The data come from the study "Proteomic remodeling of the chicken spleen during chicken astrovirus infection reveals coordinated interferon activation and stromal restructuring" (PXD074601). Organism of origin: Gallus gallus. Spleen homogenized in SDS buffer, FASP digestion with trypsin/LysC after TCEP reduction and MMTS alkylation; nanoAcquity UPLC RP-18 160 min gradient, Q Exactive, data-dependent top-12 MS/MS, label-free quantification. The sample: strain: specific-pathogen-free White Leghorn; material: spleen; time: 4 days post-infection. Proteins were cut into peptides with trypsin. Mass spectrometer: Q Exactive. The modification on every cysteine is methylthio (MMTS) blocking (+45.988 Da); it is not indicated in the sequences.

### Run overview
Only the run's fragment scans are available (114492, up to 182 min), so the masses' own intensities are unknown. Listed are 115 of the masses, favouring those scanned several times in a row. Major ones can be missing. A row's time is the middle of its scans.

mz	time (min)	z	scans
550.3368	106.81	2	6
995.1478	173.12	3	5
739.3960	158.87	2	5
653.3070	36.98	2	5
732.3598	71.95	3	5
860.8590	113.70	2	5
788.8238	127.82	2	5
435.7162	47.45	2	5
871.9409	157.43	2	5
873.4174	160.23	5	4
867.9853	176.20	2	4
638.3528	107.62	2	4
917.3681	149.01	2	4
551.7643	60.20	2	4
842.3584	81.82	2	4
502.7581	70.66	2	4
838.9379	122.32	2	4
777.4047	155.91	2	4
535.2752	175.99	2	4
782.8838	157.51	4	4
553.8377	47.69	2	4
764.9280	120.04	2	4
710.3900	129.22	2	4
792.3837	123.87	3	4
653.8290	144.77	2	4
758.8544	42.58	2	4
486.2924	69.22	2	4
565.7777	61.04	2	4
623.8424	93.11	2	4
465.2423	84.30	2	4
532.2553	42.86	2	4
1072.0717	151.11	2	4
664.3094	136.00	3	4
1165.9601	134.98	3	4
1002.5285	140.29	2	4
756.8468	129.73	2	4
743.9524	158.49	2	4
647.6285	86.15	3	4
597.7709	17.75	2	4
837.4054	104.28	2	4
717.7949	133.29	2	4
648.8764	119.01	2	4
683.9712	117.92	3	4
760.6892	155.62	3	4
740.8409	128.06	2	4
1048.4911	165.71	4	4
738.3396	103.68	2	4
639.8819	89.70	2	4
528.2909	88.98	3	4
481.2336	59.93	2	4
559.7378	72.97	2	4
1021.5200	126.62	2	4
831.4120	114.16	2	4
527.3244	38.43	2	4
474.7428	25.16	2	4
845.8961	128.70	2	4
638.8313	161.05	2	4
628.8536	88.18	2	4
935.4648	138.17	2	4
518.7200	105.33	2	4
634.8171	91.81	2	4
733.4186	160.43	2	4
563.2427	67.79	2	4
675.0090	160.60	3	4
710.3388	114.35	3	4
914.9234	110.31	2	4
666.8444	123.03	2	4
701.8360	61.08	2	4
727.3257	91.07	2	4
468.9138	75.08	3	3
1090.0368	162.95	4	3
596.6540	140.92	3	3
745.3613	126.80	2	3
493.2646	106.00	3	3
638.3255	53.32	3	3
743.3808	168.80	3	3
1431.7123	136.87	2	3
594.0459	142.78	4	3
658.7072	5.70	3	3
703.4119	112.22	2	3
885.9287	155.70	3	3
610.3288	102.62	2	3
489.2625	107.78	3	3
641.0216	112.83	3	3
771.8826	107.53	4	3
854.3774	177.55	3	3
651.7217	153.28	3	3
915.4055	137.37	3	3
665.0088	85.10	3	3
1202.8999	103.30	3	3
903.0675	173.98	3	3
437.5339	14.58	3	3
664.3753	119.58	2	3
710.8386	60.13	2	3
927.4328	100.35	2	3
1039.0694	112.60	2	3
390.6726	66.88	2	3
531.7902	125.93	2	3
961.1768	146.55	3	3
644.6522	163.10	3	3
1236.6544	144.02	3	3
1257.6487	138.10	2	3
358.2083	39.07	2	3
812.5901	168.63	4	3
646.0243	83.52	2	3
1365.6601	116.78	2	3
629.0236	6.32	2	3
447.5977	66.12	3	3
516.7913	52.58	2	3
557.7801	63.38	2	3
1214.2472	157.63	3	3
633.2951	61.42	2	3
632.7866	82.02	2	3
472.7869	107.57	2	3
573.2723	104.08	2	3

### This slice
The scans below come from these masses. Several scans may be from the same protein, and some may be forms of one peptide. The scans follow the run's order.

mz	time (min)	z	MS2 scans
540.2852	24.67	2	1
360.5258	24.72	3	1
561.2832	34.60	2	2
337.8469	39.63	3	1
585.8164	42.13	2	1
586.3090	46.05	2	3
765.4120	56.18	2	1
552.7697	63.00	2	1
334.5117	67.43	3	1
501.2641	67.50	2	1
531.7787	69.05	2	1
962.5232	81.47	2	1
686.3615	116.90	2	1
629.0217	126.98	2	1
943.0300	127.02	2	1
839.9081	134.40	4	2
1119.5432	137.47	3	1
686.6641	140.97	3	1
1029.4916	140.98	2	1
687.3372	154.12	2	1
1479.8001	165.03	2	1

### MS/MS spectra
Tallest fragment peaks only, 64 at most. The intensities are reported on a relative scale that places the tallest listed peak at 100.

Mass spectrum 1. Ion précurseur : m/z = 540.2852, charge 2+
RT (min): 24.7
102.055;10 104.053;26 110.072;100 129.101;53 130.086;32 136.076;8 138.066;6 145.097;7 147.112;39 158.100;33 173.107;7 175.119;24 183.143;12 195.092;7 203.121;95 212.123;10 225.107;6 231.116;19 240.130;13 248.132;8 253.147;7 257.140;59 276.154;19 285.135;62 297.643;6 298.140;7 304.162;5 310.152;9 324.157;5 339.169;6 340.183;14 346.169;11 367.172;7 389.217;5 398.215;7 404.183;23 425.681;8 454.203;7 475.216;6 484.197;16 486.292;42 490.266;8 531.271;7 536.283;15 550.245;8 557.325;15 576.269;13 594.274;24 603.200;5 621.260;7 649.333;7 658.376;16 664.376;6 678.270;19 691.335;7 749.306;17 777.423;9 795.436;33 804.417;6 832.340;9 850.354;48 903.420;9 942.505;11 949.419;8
Possible identities: {"HFHTAPLEK": 0.99}
Source protein: Glucose-6-phosphate isomerase (GPI, A0A8V0XXA9)
Ions assigned:
m/z 147.112: y1
m/z 276.154: y2
m/z 486.292: y4
m/z 557.325: y5
m/z 658.376: y6
m/z 795.436: y7
m/z 942.505: y8
m/z 285.135: b2
m/z 594.274: b5
m/z 297.643: b5^2+
m/z 691.335: b6
m/z 346.169: b6^2+
m/z 804.417: b7
m/z 129.101: y1-H2O
m/z 130.086: y1-NH3
m/z 777.423: y7-H2O
m/z 389.217: y7-H2O^2+
m/z 404.183: b3-H2O
m/z 576.269: b5-H2O
m/z 257.140: a2
m/z 310.152: int. HTA
m/z 102.055: immonium E
m/z 110.072: immonium H
Apparently also in the isolation window: MVTAGHSCTK [z=2] - b2 231.116, y6 678.270, y7 749.306, y8 850.354, y9 949.419

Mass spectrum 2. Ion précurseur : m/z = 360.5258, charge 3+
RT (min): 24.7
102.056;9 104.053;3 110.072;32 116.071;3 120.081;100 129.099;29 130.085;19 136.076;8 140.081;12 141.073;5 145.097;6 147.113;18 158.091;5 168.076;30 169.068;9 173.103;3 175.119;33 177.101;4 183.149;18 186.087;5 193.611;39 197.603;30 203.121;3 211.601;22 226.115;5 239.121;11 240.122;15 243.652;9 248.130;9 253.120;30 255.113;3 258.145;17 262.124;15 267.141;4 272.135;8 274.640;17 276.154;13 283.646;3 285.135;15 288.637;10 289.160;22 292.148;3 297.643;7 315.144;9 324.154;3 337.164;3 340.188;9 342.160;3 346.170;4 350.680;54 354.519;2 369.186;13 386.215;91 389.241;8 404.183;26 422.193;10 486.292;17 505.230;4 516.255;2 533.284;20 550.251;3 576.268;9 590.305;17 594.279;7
Same neutral mass as scan 1, in a different charge state and at about the same time. Shared peaks include that scan's b2, b5, b5^2+, b6^2+, y1, y2 and y4.
Possible identities: {"HFHTAPLEK": 0.99}
Source protein: Glucose-6-phosphate isomerase (GPI, A0A8V0XXA9)
Ions assigned:
m/z 147.113: y1
m/z 276.154: y2
m/z 389.241: y3
m/z 486.292: y4
m/z 243.652: y4^2+
m/z 285.135: b2
m/z 422.193: b3
m/z 211.601: b3^2+
m/z 262.124: b4^2+
m/z 594.279: b5
m/z 297.643: b5^2+
m/z 346.170: b6^2+
m/z 130.085: y1-NH3
m/z 258.145: y2-H2O
m/z 404.183: b3-H2O
m/z 505.230: b4-H2O
m/z 253.120: b4-H2O^2+
m/z 576.268: b5-H2O
m/z 288.637: b5-H2O^2+
m/z 337.164: b6-H2O^2+
m/z 354.519: precursor-H2O^3+
m/z 340.188: int. PLE
m/z 102.056: immonium E
m/z 110.072: immonium H
m/z 120.081: immonium F

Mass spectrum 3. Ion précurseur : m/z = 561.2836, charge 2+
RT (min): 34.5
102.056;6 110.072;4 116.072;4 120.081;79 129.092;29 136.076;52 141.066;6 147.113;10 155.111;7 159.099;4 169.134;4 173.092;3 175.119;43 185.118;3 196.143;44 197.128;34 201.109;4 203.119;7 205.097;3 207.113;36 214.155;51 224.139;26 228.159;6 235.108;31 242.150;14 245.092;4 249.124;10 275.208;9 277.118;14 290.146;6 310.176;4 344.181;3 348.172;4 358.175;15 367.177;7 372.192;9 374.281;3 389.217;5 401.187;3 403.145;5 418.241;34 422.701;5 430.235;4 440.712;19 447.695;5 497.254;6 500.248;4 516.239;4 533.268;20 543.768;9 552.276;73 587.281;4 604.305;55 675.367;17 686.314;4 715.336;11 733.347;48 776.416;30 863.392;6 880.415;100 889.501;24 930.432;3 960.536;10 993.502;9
Possible identities: {"QLFEADKDR": 0.99}
Source protein: Glucose-6-phosphate isomerase (GPI, A0A8V0XXA9)
Ions assigned:
m/z 175.119: y1
m/z 290.146: y2
m/z 418.241: y3
m/z 533.268: y4
m/z 604.305: y5
m/z 733.347: y6
m/z 367.177: y6^2+
m/z 880.415: y7
m/z 440.712: y7^2+
m/z 993.502: y8
m/z 497.254: y8^2+
m/z 242.150: b2
m/z 389.217: b3
m/z 516.239: y4-NH3
m/z 587.281: y5-NH3
m/z 715.336: y6-H2O
m/z 358.175: y6-H2O^2+
m/z 863.392: y7-NH3
m/z 224.139: b2-H2O
m/z 372.192: b3-NH3
m/z 500.248: b4-H2O
m/z 686.314: b6-H2O
m/z 214.155: a2
m/z 552.276: precursor-H2O^2+
m/z 249.124: int. FE-CO
m/z 277.118: int. FE
m/z 102.056: immonium E
m/z 120.081: immonium F

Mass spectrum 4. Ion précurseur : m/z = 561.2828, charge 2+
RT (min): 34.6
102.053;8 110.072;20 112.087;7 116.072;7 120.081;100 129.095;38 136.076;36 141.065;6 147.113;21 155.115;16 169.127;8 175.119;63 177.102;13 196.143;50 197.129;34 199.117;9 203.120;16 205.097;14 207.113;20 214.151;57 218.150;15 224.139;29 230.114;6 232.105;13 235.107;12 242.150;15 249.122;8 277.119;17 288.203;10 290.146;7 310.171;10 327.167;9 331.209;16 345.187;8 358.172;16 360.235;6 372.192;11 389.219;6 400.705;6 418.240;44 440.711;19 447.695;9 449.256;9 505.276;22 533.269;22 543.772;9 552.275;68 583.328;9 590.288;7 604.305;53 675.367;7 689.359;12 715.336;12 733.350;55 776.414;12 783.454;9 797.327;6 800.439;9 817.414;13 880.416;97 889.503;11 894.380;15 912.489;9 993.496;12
Same precursor as scan 3 and at about the same time. Recurring here: scan 3's y2, y3, y4, y5, y6, y7, y7^2+ and y8.
Possible identities: {"QLFEADKDR": 0.99}
Source protein: Glucose-6-phosphate isomerase (GPI, A0A8V0XXA9)
Ions assigned:
m/z 175.119: y1
m/z 290.146: y2
m/z 418.240: y3
m/z 533.269: y4
m/z 604.305: y5
m/z 733.350: y6
m/z 880.416: y7
m/z 440.711: y7^2+
m/z 993.496: y8
m/z 242.150: b2
m/z 389.219: b3
m/z 715.336: y6-H2O
m/z 358.172: y6-H2O^2+
m/z 224.139: b2-H2O
m/z 372.192: b3-NH3
m/z 214.151: a2
m/z 552.275: precursor-H2O^2+
m/z 249.122: int. FE-CO
m/z 277.119: int. FE
m/z 112.087: immonium R-NH3
m/z 120.081: immonium F
Apparently also in the isolation window: GFVQVDDGRK [z=2] - y1 147.113, b2 205.097, y3 360.235, y5 590.288, y6 689.359, y7 817.414

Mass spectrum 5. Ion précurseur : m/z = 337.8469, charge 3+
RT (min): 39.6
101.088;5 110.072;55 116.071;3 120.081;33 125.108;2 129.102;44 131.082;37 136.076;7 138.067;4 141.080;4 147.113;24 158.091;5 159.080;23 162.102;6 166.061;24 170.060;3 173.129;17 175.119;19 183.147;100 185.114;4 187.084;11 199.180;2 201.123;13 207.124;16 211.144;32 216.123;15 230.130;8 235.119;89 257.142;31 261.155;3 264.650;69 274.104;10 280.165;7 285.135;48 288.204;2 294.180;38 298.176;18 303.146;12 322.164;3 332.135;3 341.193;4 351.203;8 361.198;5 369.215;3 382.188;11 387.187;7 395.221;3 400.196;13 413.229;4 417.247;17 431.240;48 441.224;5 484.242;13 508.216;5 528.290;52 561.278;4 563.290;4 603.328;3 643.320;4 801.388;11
Possible identities: {"PLSADPHFK": 0.99}
Source protein: Glucose-6-phosphate isomerase (GPI, A0A8V0XXA9)
Ions assigned:
m/z 147.113: y1
m/z 294.180: y2
m/z 431.240: y3
m/z 216.123: y3^2+
m/z 528.290: y4
m/z 264.650: y4^2+
m/z 643.320: y5
m/z 322.164: y5^2+
m/z 801.388: y7
m/z 211.144: b2
m/z 298.176: b3
m/z 369.215: b4
m/z 484.242: b5
m/z 129.102: y1-H2O
m/z 413.229: y3-H2O
m/z 280.165: b3-H2O
m/z 351.203: b4-H2O
m/z 183.147: a2
m/z 173.129: int. LS-CO
m/z 201.123: int. LS
m/z 207.124: int. PH-CO
m/z 235.119: int. PH
m/z 257.142: int. HF-CO
m/z 274.104: int. SAD
m/z 285.135: int. HF
m/z 382.188: int. PHF
m/z 387.187: int. LSAD
m/z 110.072: immonium H
m/z 120.081: immonium F

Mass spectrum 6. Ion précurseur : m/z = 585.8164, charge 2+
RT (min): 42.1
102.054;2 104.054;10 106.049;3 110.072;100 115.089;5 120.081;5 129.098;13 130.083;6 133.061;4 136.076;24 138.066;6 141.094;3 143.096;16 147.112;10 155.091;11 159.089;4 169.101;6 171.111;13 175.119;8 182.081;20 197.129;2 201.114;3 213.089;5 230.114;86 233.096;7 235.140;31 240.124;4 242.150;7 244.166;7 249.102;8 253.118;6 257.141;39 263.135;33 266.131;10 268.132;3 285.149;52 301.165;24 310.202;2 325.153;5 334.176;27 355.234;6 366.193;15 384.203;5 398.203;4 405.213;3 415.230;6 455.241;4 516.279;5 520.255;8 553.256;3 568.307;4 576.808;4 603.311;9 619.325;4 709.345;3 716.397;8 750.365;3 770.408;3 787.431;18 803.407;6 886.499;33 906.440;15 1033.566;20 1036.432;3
Possible identities: {"HFVALSTNGPK": 0.99}
Source protein: a variant or close relative of Glucose-6-phosphate isomerase (GPI, A0A8V0XXA9)
Ions assigned:
m/z 147.112: y1
m/z 244.166: y2
m/z 415.230: y4
m/z 516.279: y5
m/z 603.311: y6
m/z 716.397: y7
m/z 787.431: y8
m/z 886.499: y9
m/z 1033.566: y10
m/z 384.203: b3
m/z 455.241: b4
m/z 398.203: y4-NH3
m/z 770.408: y8-NH3
m/z 366.193: b3-H2O
m/z 257.141: a2
m/z 576.808: precursor-H2O^2+
m/z 110.072: immonium H
m/z 120.081: immonium F

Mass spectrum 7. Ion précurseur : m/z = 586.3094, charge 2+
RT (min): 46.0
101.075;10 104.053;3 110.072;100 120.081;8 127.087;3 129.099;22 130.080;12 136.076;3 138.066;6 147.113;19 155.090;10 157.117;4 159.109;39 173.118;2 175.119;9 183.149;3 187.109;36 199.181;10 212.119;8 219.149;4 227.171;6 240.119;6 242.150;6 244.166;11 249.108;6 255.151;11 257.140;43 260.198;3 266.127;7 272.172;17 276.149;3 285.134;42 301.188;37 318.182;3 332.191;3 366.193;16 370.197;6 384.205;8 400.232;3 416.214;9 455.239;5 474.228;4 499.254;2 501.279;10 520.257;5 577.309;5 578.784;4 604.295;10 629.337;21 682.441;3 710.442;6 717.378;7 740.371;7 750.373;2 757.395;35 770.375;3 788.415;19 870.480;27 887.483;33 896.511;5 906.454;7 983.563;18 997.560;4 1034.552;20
Relative to scan 6, this peptide measures about 0.99 Da heavier. Shared peaks include that scan's b3, b4, y1 and y2. Moved by the same mass: that scan's y4 to 416.214, y6 to 604.295, y7 to 717.378, y8 to 788.415, y9 to 887.483.
Possible identities: {"HFVALSTN(deam)GPK": 0.99}
Source protein: a variant or close relative of Glucose-6-phosphate isomerase (GPI, A0A8V0XXA9)
Ions assigned:
m/z 147.113: y1
m/z 244.166: y2
m/z 301.188: y3
m/z 416.214: y4
m/z 604.295: y6
m/z 717.378: y7
m/z 788.415: y8
m/z 887.483: y9
m/z 1034.552: y10
m/z 285.134: b2
m/z 384.205: b3
m/z 455.239: b4
m/z 499.254: y5-H2O
m/z 366.193: b3-H2O
m/z 257.140: a2
m/z 577.309: precursor-H2O^2+
m/z 318.182: int. FVA
m/z 110.072: immonium H
m/z 120.081: immonium F

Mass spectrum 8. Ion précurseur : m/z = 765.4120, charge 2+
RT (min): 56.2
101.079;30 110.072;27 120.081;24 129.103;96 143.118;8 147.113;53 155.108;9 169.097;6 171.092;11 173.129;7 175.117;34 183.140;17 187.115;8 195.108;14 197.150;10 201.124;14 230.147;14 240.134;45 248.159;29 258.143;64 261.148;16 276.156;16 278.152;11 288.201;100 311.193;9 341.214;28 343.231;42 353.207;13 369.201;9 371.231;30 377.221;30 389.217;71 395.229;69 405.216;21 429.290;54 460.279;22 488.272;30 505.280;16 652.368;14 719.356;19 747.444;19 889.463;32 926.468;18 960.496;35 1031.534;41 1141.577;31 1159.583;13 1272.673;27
Possible identities: {"KELQAAGLSGDALEK": 0.99}
Source protein: Glucose-6-phosphate isomerase (GPI, A0A8V0XXA9)
Ions assigned:
m/z 147.113: y1
m/z 276.156: y2
m/z 460.279: y4
m/z 719.356: y7
m/z 889.463: y9
m/z 960.496: y10
m/z 1031.534: y11
m/z 1159.583: y12
m/z 1272.673: y13
m/z 258.143: b2
m/z 371.231: b3
m/z 1141.577: b12
m/z 129.103: y1-H2O
m/z 240.134: b2-H2O
m/z 230.147: a2
m/z 343.231: a3

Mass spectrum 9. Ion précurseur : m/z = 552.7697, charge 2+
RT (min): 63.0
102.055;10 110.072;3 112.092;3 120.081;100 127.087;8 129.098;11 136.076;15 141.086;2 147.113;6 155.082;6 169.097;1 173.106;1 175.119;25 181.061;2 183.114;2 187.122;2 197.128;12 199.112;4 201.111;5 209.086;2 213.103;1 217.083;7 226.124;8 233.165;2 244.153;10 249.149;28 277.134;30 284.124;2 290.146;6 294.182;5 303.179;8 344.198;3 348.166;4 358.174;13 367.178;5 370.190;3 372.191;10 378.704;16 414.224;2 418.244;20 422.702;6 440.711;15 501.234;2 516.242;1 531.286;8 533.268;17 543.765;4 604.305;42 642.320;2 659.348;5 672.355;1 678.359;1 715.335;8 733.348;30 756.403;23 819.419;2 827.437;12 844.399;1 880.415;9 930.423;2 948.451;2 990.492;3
Compared with scan 4, the neutral mass is about 17.03 Da lighter. Shared peaks include scan 4's y1, y2, y3, y4, y5, y6, y7 and y7^2+. Shifted by that mass: that scan's b3 to 372.191.
Possible identities: {"(pyro)-QLFEADKDR": 0.99}
Source protein: Glucose-6-phosphate isomerase (GPI, A0A8V0XXA9)
Ions assigned:
m/z 175.119: y1
m/z 290.146: y2
m/z 418.244: y3
m/z 533.268: y4
m/z 604.305: y5
m/z 733.348: y6
m/z 367.178: y6^2+
m/z 880.415: y7
m/z 440.711: y7^2+
m/z 372.191: b3
m/z 501.234: b4
m/z 930.423: b8
m/z 516.242: y4-NH3
m/z 715.335: y6-H2O
m/z 358.174: y6-H2O^2+
m/z 197.128: a2
m/z 344.198: a3
m/z 543.765: precursor-H2O^2+
m/z 102.055: immonium E
m/z 120.081: immonium F

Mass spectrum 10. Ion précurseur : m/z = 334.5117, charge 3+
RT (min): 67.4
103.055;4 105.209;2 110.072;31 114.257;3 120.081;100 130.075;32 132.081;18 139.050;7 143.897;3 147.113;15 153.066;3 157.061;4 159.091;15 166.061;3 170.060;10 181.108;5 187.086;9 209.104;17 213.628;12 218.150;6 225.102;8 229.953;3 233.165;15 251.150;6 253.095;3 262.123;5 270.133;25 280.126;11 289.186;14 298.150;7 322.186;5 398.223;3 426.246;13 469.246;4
Possible identities: {"EWFLHAAK": 0.95}
Source protein: Glucose-6-phosphate isomerase (GPI, A0A8V0XXA9)
Ions assigned:
m/z 147.113: y1
m/z 218.150: y2
m/z 289.186: y3
m/z 426.246: y4
m/z 213.628: y4^2+
m/z 181.108: int. HA-CO
m/z 209.104: int. HA
m/z 251.150: int. LH
m/z 322.186: int. LHA
m/z 110.072: immonium H
m/z 120.081: immonium F
m/z 159.091: immonium W

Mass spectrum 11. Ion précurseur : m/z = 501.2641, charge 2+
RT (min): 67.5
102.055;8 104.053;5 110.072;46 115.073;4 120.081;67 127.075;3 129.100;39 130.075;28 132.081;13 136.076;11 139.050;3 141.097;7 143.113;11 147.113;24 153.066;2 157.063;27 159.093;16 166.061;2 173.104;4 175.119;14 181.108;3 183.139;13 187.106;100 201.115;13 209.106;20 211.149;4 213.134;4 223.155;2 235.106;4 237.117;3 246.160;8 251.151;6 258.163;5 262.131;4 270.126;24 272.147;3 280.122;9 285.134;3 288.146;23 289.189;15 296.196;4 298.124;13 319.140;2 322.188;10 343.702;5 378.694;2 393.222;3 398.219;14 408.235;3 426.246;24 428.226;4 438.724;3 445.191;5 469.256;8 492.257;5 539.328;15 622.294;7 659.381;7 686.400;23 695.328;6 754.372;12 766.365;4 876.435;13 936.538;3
Same neutral mass as scan 10, at another charge and at about the same time. The peaks in common include that scan's y1, y3 and y4.
Possible identities: {"EWFLHAAK": 0.98}
Source protein: Glucose-6-phosphate isomerase (GPI, A0A8V0XXA9)
Ions assigned:
m/z 147.113: y1
m/z 289.189: y3
m/z 426.246: y4
m/z 539.328: y5
m/z 686.400: y6
m/z 343.702: y6^2+
m/z 408.235: y4-H2O
m/z 428.226: y7-NH3^2+
m/z 445.191: b3-H2O
m/z 695.328: b5-H2O
m/z 766.365: b6-H2O
m/z 102.055: a1
m/z 492.257: precursor-H2O^2+
m/z 322.188: int. LHA
m/z 393.222: int. LHAA
m/z 398.219: int. FLH
m/z 469.256: int. FLHA
m/z 110.072: immonium H
m/z 120.081: immonium F
m/z 159.093: immonium W

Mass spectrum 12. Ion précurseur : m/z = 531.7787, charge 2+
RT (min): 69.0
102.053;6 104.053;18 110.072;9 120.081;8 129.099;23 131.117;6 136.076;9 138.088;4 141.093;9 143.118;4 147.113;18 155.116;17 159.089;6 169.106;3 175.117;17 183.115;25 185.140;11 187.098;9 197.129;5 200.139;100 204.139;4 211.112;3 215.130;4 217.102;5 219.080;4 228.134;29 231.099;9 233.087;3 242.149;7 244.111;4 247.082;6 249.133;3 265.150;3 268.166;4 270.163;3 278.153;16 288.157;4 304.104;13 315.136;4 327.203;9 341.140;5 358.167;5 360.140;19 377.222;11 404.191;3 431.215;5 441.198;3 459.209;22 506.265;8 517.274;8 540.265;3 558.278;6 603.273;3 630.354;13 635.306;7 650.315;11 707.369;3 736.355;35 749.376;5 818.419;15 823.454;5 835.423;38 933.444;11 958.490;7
Possible identities: {"NLVTEEVMK": 0.99}
Source protein: Glucose-6-phosphate isomerase (GPI, A0A8V0XXA9)
Ions assigned:
m/z 147.113: y1
m/z 278.153: y2
m/z 377.222: y3
m/z 506.265: y4
m/z 635.306: y5
m/z 736.355: y6
m/z 835.423: y7
m/z 228.134: b2
m/z 327.203: b3
m/z 540.265: b5-NH3
m/z 200.139: a2
m/z 231.099: int. TE
m/z 360.140: int. TEE
m/z 459.209: int. VTEE
m/z 104.053: immonium M

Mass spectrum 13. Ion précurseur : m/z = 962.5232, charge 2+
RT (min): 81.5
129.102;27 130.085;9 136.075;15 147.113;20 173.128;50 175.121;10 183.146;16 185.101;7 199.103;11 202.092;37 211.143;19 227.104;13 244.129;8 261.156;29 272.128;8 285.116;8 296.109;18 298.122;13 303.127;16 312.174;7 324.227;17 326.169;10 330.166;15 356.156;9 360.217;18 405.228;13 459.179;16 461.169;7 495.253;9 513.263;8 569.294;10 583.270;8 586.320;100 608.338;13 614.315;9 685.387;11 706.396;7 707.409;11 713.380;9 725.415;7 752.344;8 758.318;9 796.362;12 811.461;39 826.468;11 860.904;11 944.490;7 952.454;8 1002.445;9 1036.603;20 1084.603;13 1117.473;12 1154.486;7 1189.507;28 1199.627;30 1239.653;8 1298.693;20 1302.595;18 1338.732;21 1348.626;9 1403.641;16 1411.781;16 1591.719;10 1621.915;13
Possible identities: {"SNTPILVDGKDVVPEVNK": 0.99}
Source protein: Glucose-6-phosphate isomerase (GPI, A0A8V0XXA9)
Ions assigned:
m/z 147.113: y1
m/z 261.156: y2
m/z 586.320: y5
m/z 685.387: y6
m/z 1084.603: y10
m/z 1199.627: y11
m/z 1298.693: y12
m/z 1411.781: y13
m/z 706.396: y13^2+
m/z 1621.915: y15
m/z 811.461: y15^2+
m/z 303.127: b3
m/z 513.263: b5
m/z 725.415: b7
m/z 1239.653: b12
m/z 1338.732: b13
m/z 129.102: y1-H2O
m/z 130.085: y1-NH3
m/z 244.129: y2-NH3
m/z 569.294: y5-NH3
m/z 285.116: b3-H2O
m/z 495.253: b5-H2O
m/z 608.338: b6-H2O
m/z 707.409: b7-H2O
m/z 211.143: int. PI
m/z 227.104: int. PE
m/z 324.227: int. PIL
m/z 326.169: int. VPE

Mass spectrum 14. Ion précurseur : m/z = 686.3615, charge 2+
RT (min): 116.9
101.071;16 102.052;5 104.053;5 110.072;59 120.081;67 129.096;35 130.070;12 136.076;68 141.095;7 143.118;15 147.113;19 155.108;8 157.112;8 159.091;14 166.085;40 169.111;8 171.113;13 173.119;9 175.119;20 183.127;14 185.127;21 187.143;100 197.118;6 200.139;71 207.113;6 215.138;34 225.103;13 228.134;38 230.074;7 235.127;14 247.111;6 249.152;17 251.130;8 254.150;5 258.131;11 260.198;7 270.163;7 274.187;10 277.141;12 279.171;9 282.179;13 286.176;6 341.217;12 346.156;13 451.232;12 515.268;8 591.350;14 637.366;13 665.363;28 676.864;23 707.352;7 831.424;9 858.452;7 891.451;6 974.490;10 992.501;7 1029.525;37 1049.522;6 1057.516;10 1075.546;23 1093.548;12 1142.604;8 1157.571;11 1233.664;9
Possible identities: {"TLAELHPETTLF": 0.99}
Source protein: Glucose-6-phosphate isomerase (GPI, A0A8V0XXA9)
Ions assigned:
m/z 166.085: y1
m/z 279.171: y2
m/z 707.352: y6
m/z 1157.571: y10
m/z 215.138: b2
m/z 286.176: b3
m/z 665.363: b6
m/z 891.451: b8
m/z 992.501: b9
m/z 1093.548: b10
m/z 974.490: b9-H2O
m/z 1075.546: b10-H2O
m/z 187.143: a2
m/z 637.366: a6
m/z 110.072: immonium H
m/z 120.081: immonium F

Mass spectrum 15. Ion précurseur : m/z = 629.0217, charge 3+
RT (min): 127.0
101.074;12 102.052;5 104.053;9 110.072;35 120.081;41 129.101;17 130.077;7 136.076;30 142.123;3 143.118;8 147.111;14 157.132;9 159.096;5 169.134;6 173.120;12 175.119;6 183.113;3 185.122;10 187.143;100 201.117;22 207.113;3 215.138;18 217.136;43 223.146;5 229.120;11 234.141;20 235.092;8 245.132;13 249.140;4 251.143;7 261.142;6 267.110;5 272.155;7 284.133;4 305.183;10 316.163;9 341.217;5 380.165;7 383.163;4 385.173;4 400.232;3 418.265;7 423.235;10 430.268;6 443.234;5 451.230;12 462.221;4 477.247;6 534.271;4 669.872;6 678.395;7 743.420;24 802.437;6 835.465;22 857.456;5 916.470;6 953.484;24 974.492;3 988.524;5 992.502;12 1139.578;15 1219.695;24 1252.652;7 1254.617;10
Possible identities: {"TLAELHPETTLFIIASK with an M+1 precursor": 0.90}
Source protein: Glucose-6-phosphate isomerase (GPI, A0A8V0XXA9)
Ions assigned:
m/z 147.111: y1
m/z 234.141: y2
m/z 305.183: y3
m/z 418.265: y4
m/z 1219.695: y11
m/z 835.465: y15^2+
m/z 215.138: b2
m/z 992.502: b9
m/z 129.101: y1-H2O
m/z 669.872: y12-H2O^2+
m/z 974.492: b9-H2O
m/z 187.143: a2
m/z 451.230: int. AELH
m/z 477.247: int. ELHP
m/z 110.072: immonium H
m/z 120.081: immonium F

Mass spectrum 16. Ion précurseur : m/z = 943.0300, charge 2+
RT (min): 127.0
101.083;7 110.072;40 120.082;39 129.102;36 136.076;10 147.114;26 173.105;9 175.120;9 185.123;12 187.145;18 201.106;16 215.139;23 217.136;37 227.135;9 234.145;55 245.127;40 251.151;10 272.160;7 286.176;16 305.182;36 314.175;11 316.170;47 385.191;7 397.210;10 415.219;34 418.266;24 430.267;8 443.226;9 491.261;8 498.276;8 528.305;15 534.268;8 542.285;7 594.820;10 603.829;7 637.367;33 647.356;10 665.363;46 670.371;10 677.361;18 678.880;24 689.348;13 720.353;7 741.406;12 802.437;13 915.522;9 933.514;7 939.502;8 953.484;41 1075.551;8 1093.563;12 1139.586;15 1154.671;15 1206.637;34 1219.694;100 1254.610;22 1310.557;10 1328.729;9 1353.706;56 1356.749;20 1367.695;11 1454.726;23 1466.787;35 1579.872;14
Possible identities: {"TLAELHPETTLFIIASK with an M+1 precursor": 0.99}
Source protein: Glucose-6-phosphate isomerase (GPI, A0A8V0XXA9)
Ions assigned:
m/z 147.114: y1
m/z 234.145: y2
m/z 305.182: y3
m/z 418.266: y4
m/z 1219.694: y11
m/z 1356.749: y12
m/z 678.880: y12^2+
m/z 215.139: b2
m/z 286.176: b3
m/z 415.219: b4
m/z 528.305: b5
m/z 665.363: b6
m/z 1093.563: b10
m/z 1206.637: b11
m/z 1353.706: b12
m/z 677.361: b12^2+
m/z 1466.787: b13
m/z 1579.872: b14
m/z 129.102: y1-H2O
m/z 670.371: y12-NH3^2+
m/z 397.210: b4-H2O
m/z 647.356: b6-H2O
m/z 1075.551: b10-H2O
m/z 594.820: b11-H2O^2+
m/z 187.145: a2
m/z 637.367: a6
m/z 933.514: precursor-H2O^2+
m/z 251.151: int. LH
m/z 272.160: int. IAS
m/z 542.285: int. PETTL
m/z 689.348: int. PETTLF
m/z 110.072: immonium H
m/z 120.082: immonium F

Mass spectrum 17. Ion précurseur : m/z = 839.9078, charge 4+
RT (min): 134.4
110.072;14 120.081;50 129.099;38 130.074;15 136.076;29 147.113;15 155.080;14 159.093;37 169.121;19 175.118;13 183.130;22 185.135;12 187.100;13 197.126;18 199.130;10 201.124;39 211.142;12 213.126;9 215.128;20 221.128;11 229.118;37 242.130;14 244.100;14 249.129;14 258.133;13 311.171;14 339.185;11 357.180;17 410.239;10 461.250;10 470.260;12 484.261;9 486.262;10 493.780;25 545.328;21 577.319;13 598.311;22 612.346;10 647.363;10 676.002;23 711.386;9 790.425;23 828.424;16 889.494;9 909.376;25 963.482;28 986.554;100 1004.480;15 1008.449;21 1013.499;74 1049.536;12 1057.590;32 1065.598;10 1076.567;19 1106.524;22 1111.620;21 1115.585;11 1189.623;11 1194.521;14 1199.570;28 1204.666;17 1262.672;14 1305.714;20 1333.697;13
Possible identities: {"VDYNTGPIVWGEPGTN(deam)GQHAFYQLIHQGTR": 0.85}
Source protein: Glucose-6-phosphate isomerase (GPI, A0A8V0XXA9)
Ions assigned:
m/z 175.118: y1
m/z 461.250: y4
m/z 598.311: y5
m/z 711.386: y6
m/z 1115.585: y9
m/z 1262.672: y10
m/z 1333.697: y11
m/z 828.424: y14^2+
m/z 1013.499: y18^2+
m/z 676.002: y18^3+
m/z 1106.524: y20^2+
m/z 1199.570: y21^2+
m/z 130.074: y2-NH3^2+
m/z 1004.480: y18-H2O^2+
m/z 1194.521: b22-NH3^2+
m/z 110.072: immonium H
m/z 120.081: immonium F
m/z 136.076: immonium Y
m/z 159.093: immonium W

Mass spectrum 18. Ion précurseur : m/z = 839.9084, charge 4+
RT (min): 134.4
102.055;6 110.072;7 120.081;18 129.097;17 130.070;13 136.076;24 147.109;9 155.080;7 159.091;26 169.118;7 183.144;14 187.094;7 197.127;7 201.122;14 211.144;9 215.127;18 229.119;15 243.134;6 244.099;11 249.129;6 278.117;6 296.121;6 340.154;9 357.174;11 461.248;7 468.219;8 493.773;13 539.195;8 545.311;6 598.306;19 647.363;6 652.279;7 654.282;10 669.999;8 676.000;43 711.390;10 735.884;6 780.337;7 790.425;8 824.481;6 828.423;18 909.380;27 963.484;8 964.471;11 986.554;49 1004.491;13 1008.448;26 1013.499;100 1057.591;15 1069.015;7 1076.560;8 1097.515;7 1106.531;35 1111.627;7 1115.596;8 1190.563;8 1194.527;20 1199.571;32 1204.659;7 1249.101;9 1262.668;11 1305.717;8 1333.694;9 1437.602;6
The same precursor as scan 17 and at about the same time. Recurring here: scan 17's y9, y10, y11, y14^2+, y18^2+, y18^3+, y20^2+ and y21^2+.
Possible identities: {"VDYNTGPIVWGEPGTN(deam)GQHAFYQLIHQGTR": 0.80}
Source protein: Glucose-6-phosphate isomerase (GPI, A0A8V0XXA9), if the peptide is right
Ions assigned:
m/z 461.248: y4
m/z 598.306: y5
m/z 711.390: y6
m/z 824.481: y7
m/z 1115.596: y9
m/z 1262.668: y10
m/z 1333.694: y11
m/z 735.884: y12^2+
m/z 828.423: y14^2+
m/z 1013.499: y18^2+
m/z 676.000: y18^3+
m/z 1106.531: y20^2+
m/z 1199.571: y21^2+
m/z 1249.101: y22^2+
m/z 1004.491: y18-H2O^2+
m/z 1069.015: y19-H2O^2+
m/z 1097.515: y20-H2O^2+
m/z 1190.563: y21-H2O^2+
m/z 1194.527: b22-NH3^2+
m/z 155.080: int. GP
m/z 211.144: int. PI
m/z 102.055: immonium E
m/z 110.072: immonium H
m/z 120.081: immonium F
m/z 136.076: immonium Y
m/z 159.091: immonium W

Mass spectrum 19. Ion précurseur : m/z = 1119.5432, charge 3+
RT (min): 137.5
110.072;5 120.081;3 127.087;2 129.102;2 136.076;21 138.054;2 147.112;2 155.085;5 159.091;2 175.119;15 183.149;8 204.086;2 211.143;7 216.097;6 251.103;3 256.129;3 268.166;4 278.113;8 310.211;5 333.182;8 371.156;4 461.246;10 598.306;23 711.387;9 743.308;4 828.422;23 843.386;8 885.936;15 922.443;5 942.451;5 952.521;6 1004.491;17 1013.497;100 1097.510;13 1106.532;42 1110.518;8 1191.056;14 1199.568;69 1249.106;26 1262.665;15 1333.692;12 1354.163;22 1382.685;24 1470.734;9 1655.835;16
The same neutral mass as scan 17, at another charge, but 3 min later. Recurring here: scan 17's y5, y6, y10, y11, y14^2+, y18^2+, y20^2+ and y21^2+.
Possible identities: {"VDYNTGPIVWGEPGTN(deam)GQHAFYQLIHQGTR": 0.99}
Source protein: Glucose-6-phosphate isomerase (GPI, A0A8V0XXA9)
Ions assigned:
m/z 175.119: y1
m/z 333.182: y3
m/z 461.246: y4
m/z 598.306: y5
m/z 711.387: y6
m/z 952.521: y8
m/z 1262.665: y10
m/z 1333.692: y11
m/z 1655.835: y14
m/z 828.422: y14^2+
m/z 885.936: y15^2+
m/z 1013.497: y18^2+
m/z 1106.532: y20^2+
m/z 1199.568: y21^2+
m/z 1249.106: y22^2+
m/z 1354.163: y24^2+
m/z 1382.685: y25^2+
m/z 1004.491: y18-H2O^2+
m/z 1097.510: y20-H2O^2+
m/z 1191.056: y21-NH3^2+
m/z 843.386: b8-NH3
m/z 942.451: b9-NH3
m/z 183.149: int. PI-CO
m/z 211.143: int. PI
m/z 216.097: int. NT
m/z 256.129: int. TGP
m/z 268.166: int. GPI
m/z 278.113: int. YN
m/z 310.211: int. PIV
m/z 371.156: int. PGTN(deam)
m/z 110.072: immonium H
m/z 120.081: immonium F
m/z 136.076: immonium Y
m/z 159.091: immonium W

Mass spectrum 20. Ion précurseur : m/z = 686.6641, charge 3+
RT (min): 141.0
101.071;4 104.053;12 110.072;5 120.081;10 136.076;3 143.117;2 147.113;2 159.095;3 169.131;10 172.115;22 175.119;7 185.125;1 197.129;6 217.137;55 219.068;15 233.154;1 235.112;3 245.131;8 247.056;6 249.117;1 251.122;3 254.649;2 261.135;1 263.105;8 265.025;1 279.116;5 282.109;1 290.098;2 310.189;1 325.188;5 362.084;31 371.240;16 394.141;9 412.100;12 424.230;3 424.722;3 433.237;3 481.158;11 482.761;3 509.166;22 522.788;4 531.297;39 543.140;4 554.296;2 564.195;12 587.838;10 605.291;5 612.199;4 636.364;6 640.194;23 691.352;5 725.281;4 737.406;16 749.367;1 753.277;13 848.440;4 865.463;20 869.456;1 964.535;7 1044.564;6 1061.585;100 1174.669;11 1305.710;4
Possible identities: {"MIPCDFMIPVQTQHPVR": 0.99}
Source protein: Glucose-6-phosphate isomerase (GPI, A0A8V0XXA9)
Ions assigned:
m/z 175.119: y1
m/z 371.240: y3
m/z 636.364: y5
m/z 737.406: y6
m/z 865.463: y7
m/z 433.237: y7^2+
m/z 964.535: y8
m/z 1061.585: y9
m/z 531.297: y9^2+
m/z 1174.669: y10
m/z 587.838: y10^2+
m/z 1305.710: y11
m/z 605.291: y15^3+
m/z 245.131: b2
m/z 753.277: b6
m/z 848.440: y7-NH3
m/z 424.230: y7-H2O^2+
m/z 424.722: y7-NH3^2+
m/z 1044.564: y9-NH3
m/z 522.788: y9-NH3^2+
m/z 217.137: a2
m/z 725.281: a6
m/z 197.129: int. PV
m/z 247.056: int. PC
m/z 251.122: int. FM-CO
m/z 263.105: int. DF
m/z 279.116: int. FM
m/z 325.188: int. PVQ
m/z 362.084: int. PCD
m/z 394.141: int. DFM
m/z 412.100: int. CDF
m/z 543.140: int. CDFM
m/z 554.296: int. PVQTQ
m/z 640.194: int. PCDFM
m/z 691.352: int. PVQTQH
m/z 101.071: immonium Q
m/z 104.053: immonium M
m/z 110.072: immonium H
m/z 120.081: immonium F

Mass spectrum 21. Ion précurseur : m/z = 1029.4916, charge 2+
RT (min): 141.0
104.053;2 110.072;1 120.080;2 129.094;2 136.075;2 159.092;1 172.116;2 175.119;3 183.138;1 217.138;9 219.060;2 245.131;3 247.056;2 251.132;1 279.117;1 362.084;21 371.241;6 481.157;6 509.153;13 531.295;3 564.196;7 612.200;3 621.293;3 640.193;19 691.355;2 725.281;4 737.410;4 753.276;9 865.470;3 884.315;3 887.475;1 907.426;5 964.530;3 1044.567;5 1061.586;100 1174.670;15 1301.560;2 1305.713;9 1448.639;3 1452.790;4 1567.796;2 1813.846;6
The same neutral mass as scan 20, in a different charge state and at about the same time. Recurring here: scan 20's y3, y6, y7, y8, y9, y9^2+, y10 and y11.
Possible identities: {"MIPCDFMIPVQTQHPVR": 0.99}
Source protein: Glucose-6-phosphate isomerase (GPI, A0A8V0XXA9)
Ions assigned:
m/z 175.119: y1
m/z 371.241: y3
m/z 737.410: y6
m/z 865.470: y7
m/z 964.530: y8
m/z 1061.586: y9
m/z 531.295: y9^2+
m/z 1174.670: y10
m/z 1305.713: y11
m/z 1452.790: y12
m/z 1567.796: y13
m/z 1813.846: y15
m/z 907.426: y15^2+
m/z 245.131: b2
m/z 753.276: b6
m/z 884.315: b7
m/z 1044.567: y9-NH3
m/z 217.138: a2
m/z 725.281: a6
m/z 219.060: int. PC-CO
m/z 247.056: int. PC
m/z 279.117: int. FM
m/z 362.084: int. PCD
m/z 509.153: int. PCDF
m/z 640.193: int. PCDFM
m/z 691.355: int. PVQTQH
m/z 104.053: immonium M
m/z 110.072: immonium H
m/z 120.080: immonium F

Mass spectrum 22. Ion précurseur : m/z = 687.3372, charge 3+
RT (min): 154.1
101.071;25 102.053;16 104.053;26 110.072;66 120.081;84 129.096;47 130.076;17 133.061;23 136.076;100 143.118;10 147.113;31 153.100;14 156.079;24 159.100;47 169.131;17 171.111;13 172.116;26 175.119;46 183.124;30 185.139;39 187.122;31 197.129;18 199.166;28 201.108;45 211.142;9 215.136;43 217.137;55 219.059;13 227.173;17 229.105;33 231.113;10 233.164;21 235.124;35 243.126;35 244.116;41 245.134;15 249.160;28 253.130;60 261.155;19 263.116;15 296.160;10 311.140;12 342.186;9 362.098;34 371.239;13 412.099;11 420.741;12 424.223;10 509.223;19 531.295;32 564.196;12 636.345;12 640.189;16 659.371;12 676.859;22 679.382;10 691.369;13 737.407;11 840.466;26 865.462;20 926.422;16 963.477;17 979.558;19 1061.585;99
Possible identities: {"MIPCDFMIPVQTQHPVR with an M+2 precursor": 0.99}
Source protein: Glucose-6-phosphate isomerase (GPI, A0A8V0XXA9)
Ions assigned:
m/z 175.119: y1
m/z 371.239: y3
m/z 737.407: y6
m/z 865.462: y7
m/z 1061.585: y9
m/z 531.295: y9^2+
m/z 245.134: b2
m/z 342.186: b3
m/z 217.137: a2
m/z 412.099: int. CDF
m/z 640.189: int. PCDFM
m/z 101.071: immonium Q
m/z 104.053: immonium M
m/z 110.072: immonium H
m/z 120.081: immonium F

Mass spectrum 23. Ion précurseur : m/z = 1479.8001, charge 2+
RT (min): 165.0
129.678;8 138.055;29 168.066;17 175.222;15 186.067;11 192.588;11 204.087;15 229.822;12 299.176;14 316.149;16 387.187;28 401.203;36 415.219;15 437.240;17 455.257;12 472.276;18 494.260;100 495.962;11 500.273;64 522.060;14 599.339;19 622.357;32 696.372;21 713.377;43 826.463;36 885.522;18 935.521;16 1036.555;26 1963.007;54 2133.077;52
Possible identities: {"AITDVVNIGIGGSDLGPLMVTEALKPYSK": 0.90}
Source protein: Glucose-6-phosphate isomerase (GPI, A0A8V0XXA9)
Ions assigned:
m/z 494.260: y4
m/z 622.357: y5
m/z 935.521: y8
m/z 1036.555: y9
m/z 1963.007: y19
m/z 401.203: b4
m/z 500.273: b5
m/z 599.339: b6
m/z 713.377: b7
m/z 826.463: b8
m/z 472.276: a5
m/z 316.149: int. TDV
m/z 415.219: int. TDVV

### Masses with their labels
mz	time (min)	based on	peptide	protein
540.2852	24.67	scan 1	HFHTAPLEK	GPI
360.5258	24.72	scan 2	HFHTAPLEK	GPI
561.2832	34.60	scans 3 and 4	QLFEADKDR	GPI
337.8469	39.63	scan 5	PLSADPHFK	GPI
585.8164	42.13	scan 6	HFVALSTNGPK	a variant or close relative of GPI
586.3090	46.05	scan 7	HFVALSTN(deam)GPK	a variant or close relative of GPI
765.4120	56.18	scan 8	KELQAAGLSGDALEK	GPI
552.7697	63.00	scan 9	(pyro)-QLFEADKDR	GPI
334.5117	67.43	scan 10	EWFLHAAK	GPI
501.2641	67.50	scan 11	EWFLHAAK	GPI
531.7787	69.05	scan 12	NLVTEEVMK	GPI
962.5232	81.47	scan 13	SNTPILVDGKDVVPEVNK	GPI
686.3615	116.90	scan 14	TLAELHPETTLF	GPI
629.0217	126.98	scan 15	TLAELHPETTLFIIASK with an M+1 precursor	GPI
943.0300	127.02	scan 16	TLAELHPETTLFIIASK with an M+1 precursor	GPI
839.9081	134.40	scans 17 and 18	VDYNTGPIVWGEPGTN(deam)GQHAFYQLIHQGTR	GPI
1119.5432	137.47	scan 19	VDYNTGPIVWGEPGTN(deam)GQHAFYQLIHQGTR	GPI
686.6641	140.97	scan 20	MIPCDFMIPVQTQHPVR	GPI
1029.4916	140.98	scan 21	MIPCDFMIPVQTQHPVR	GPI
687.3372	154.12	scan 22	MIPCDFMIPVQTQHPVR with an M+2 precursor	GPI
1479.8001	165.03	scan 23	AITDVVNIGIGGSDLGPLMVTEALKPYSK	GPI

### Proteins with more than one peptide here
- Scans 1, 2, 3, 4, 5, 6, 7, 8, 9, 10, 11, 12, 13, 14, 15, 16, 17, 19, 20, 21, 22 and 23: 13 peptides of Glucose-6-phosphate isomerase (GPI, A0A8V0XXA9) or of its close relatives. Scan 18 may belong here too.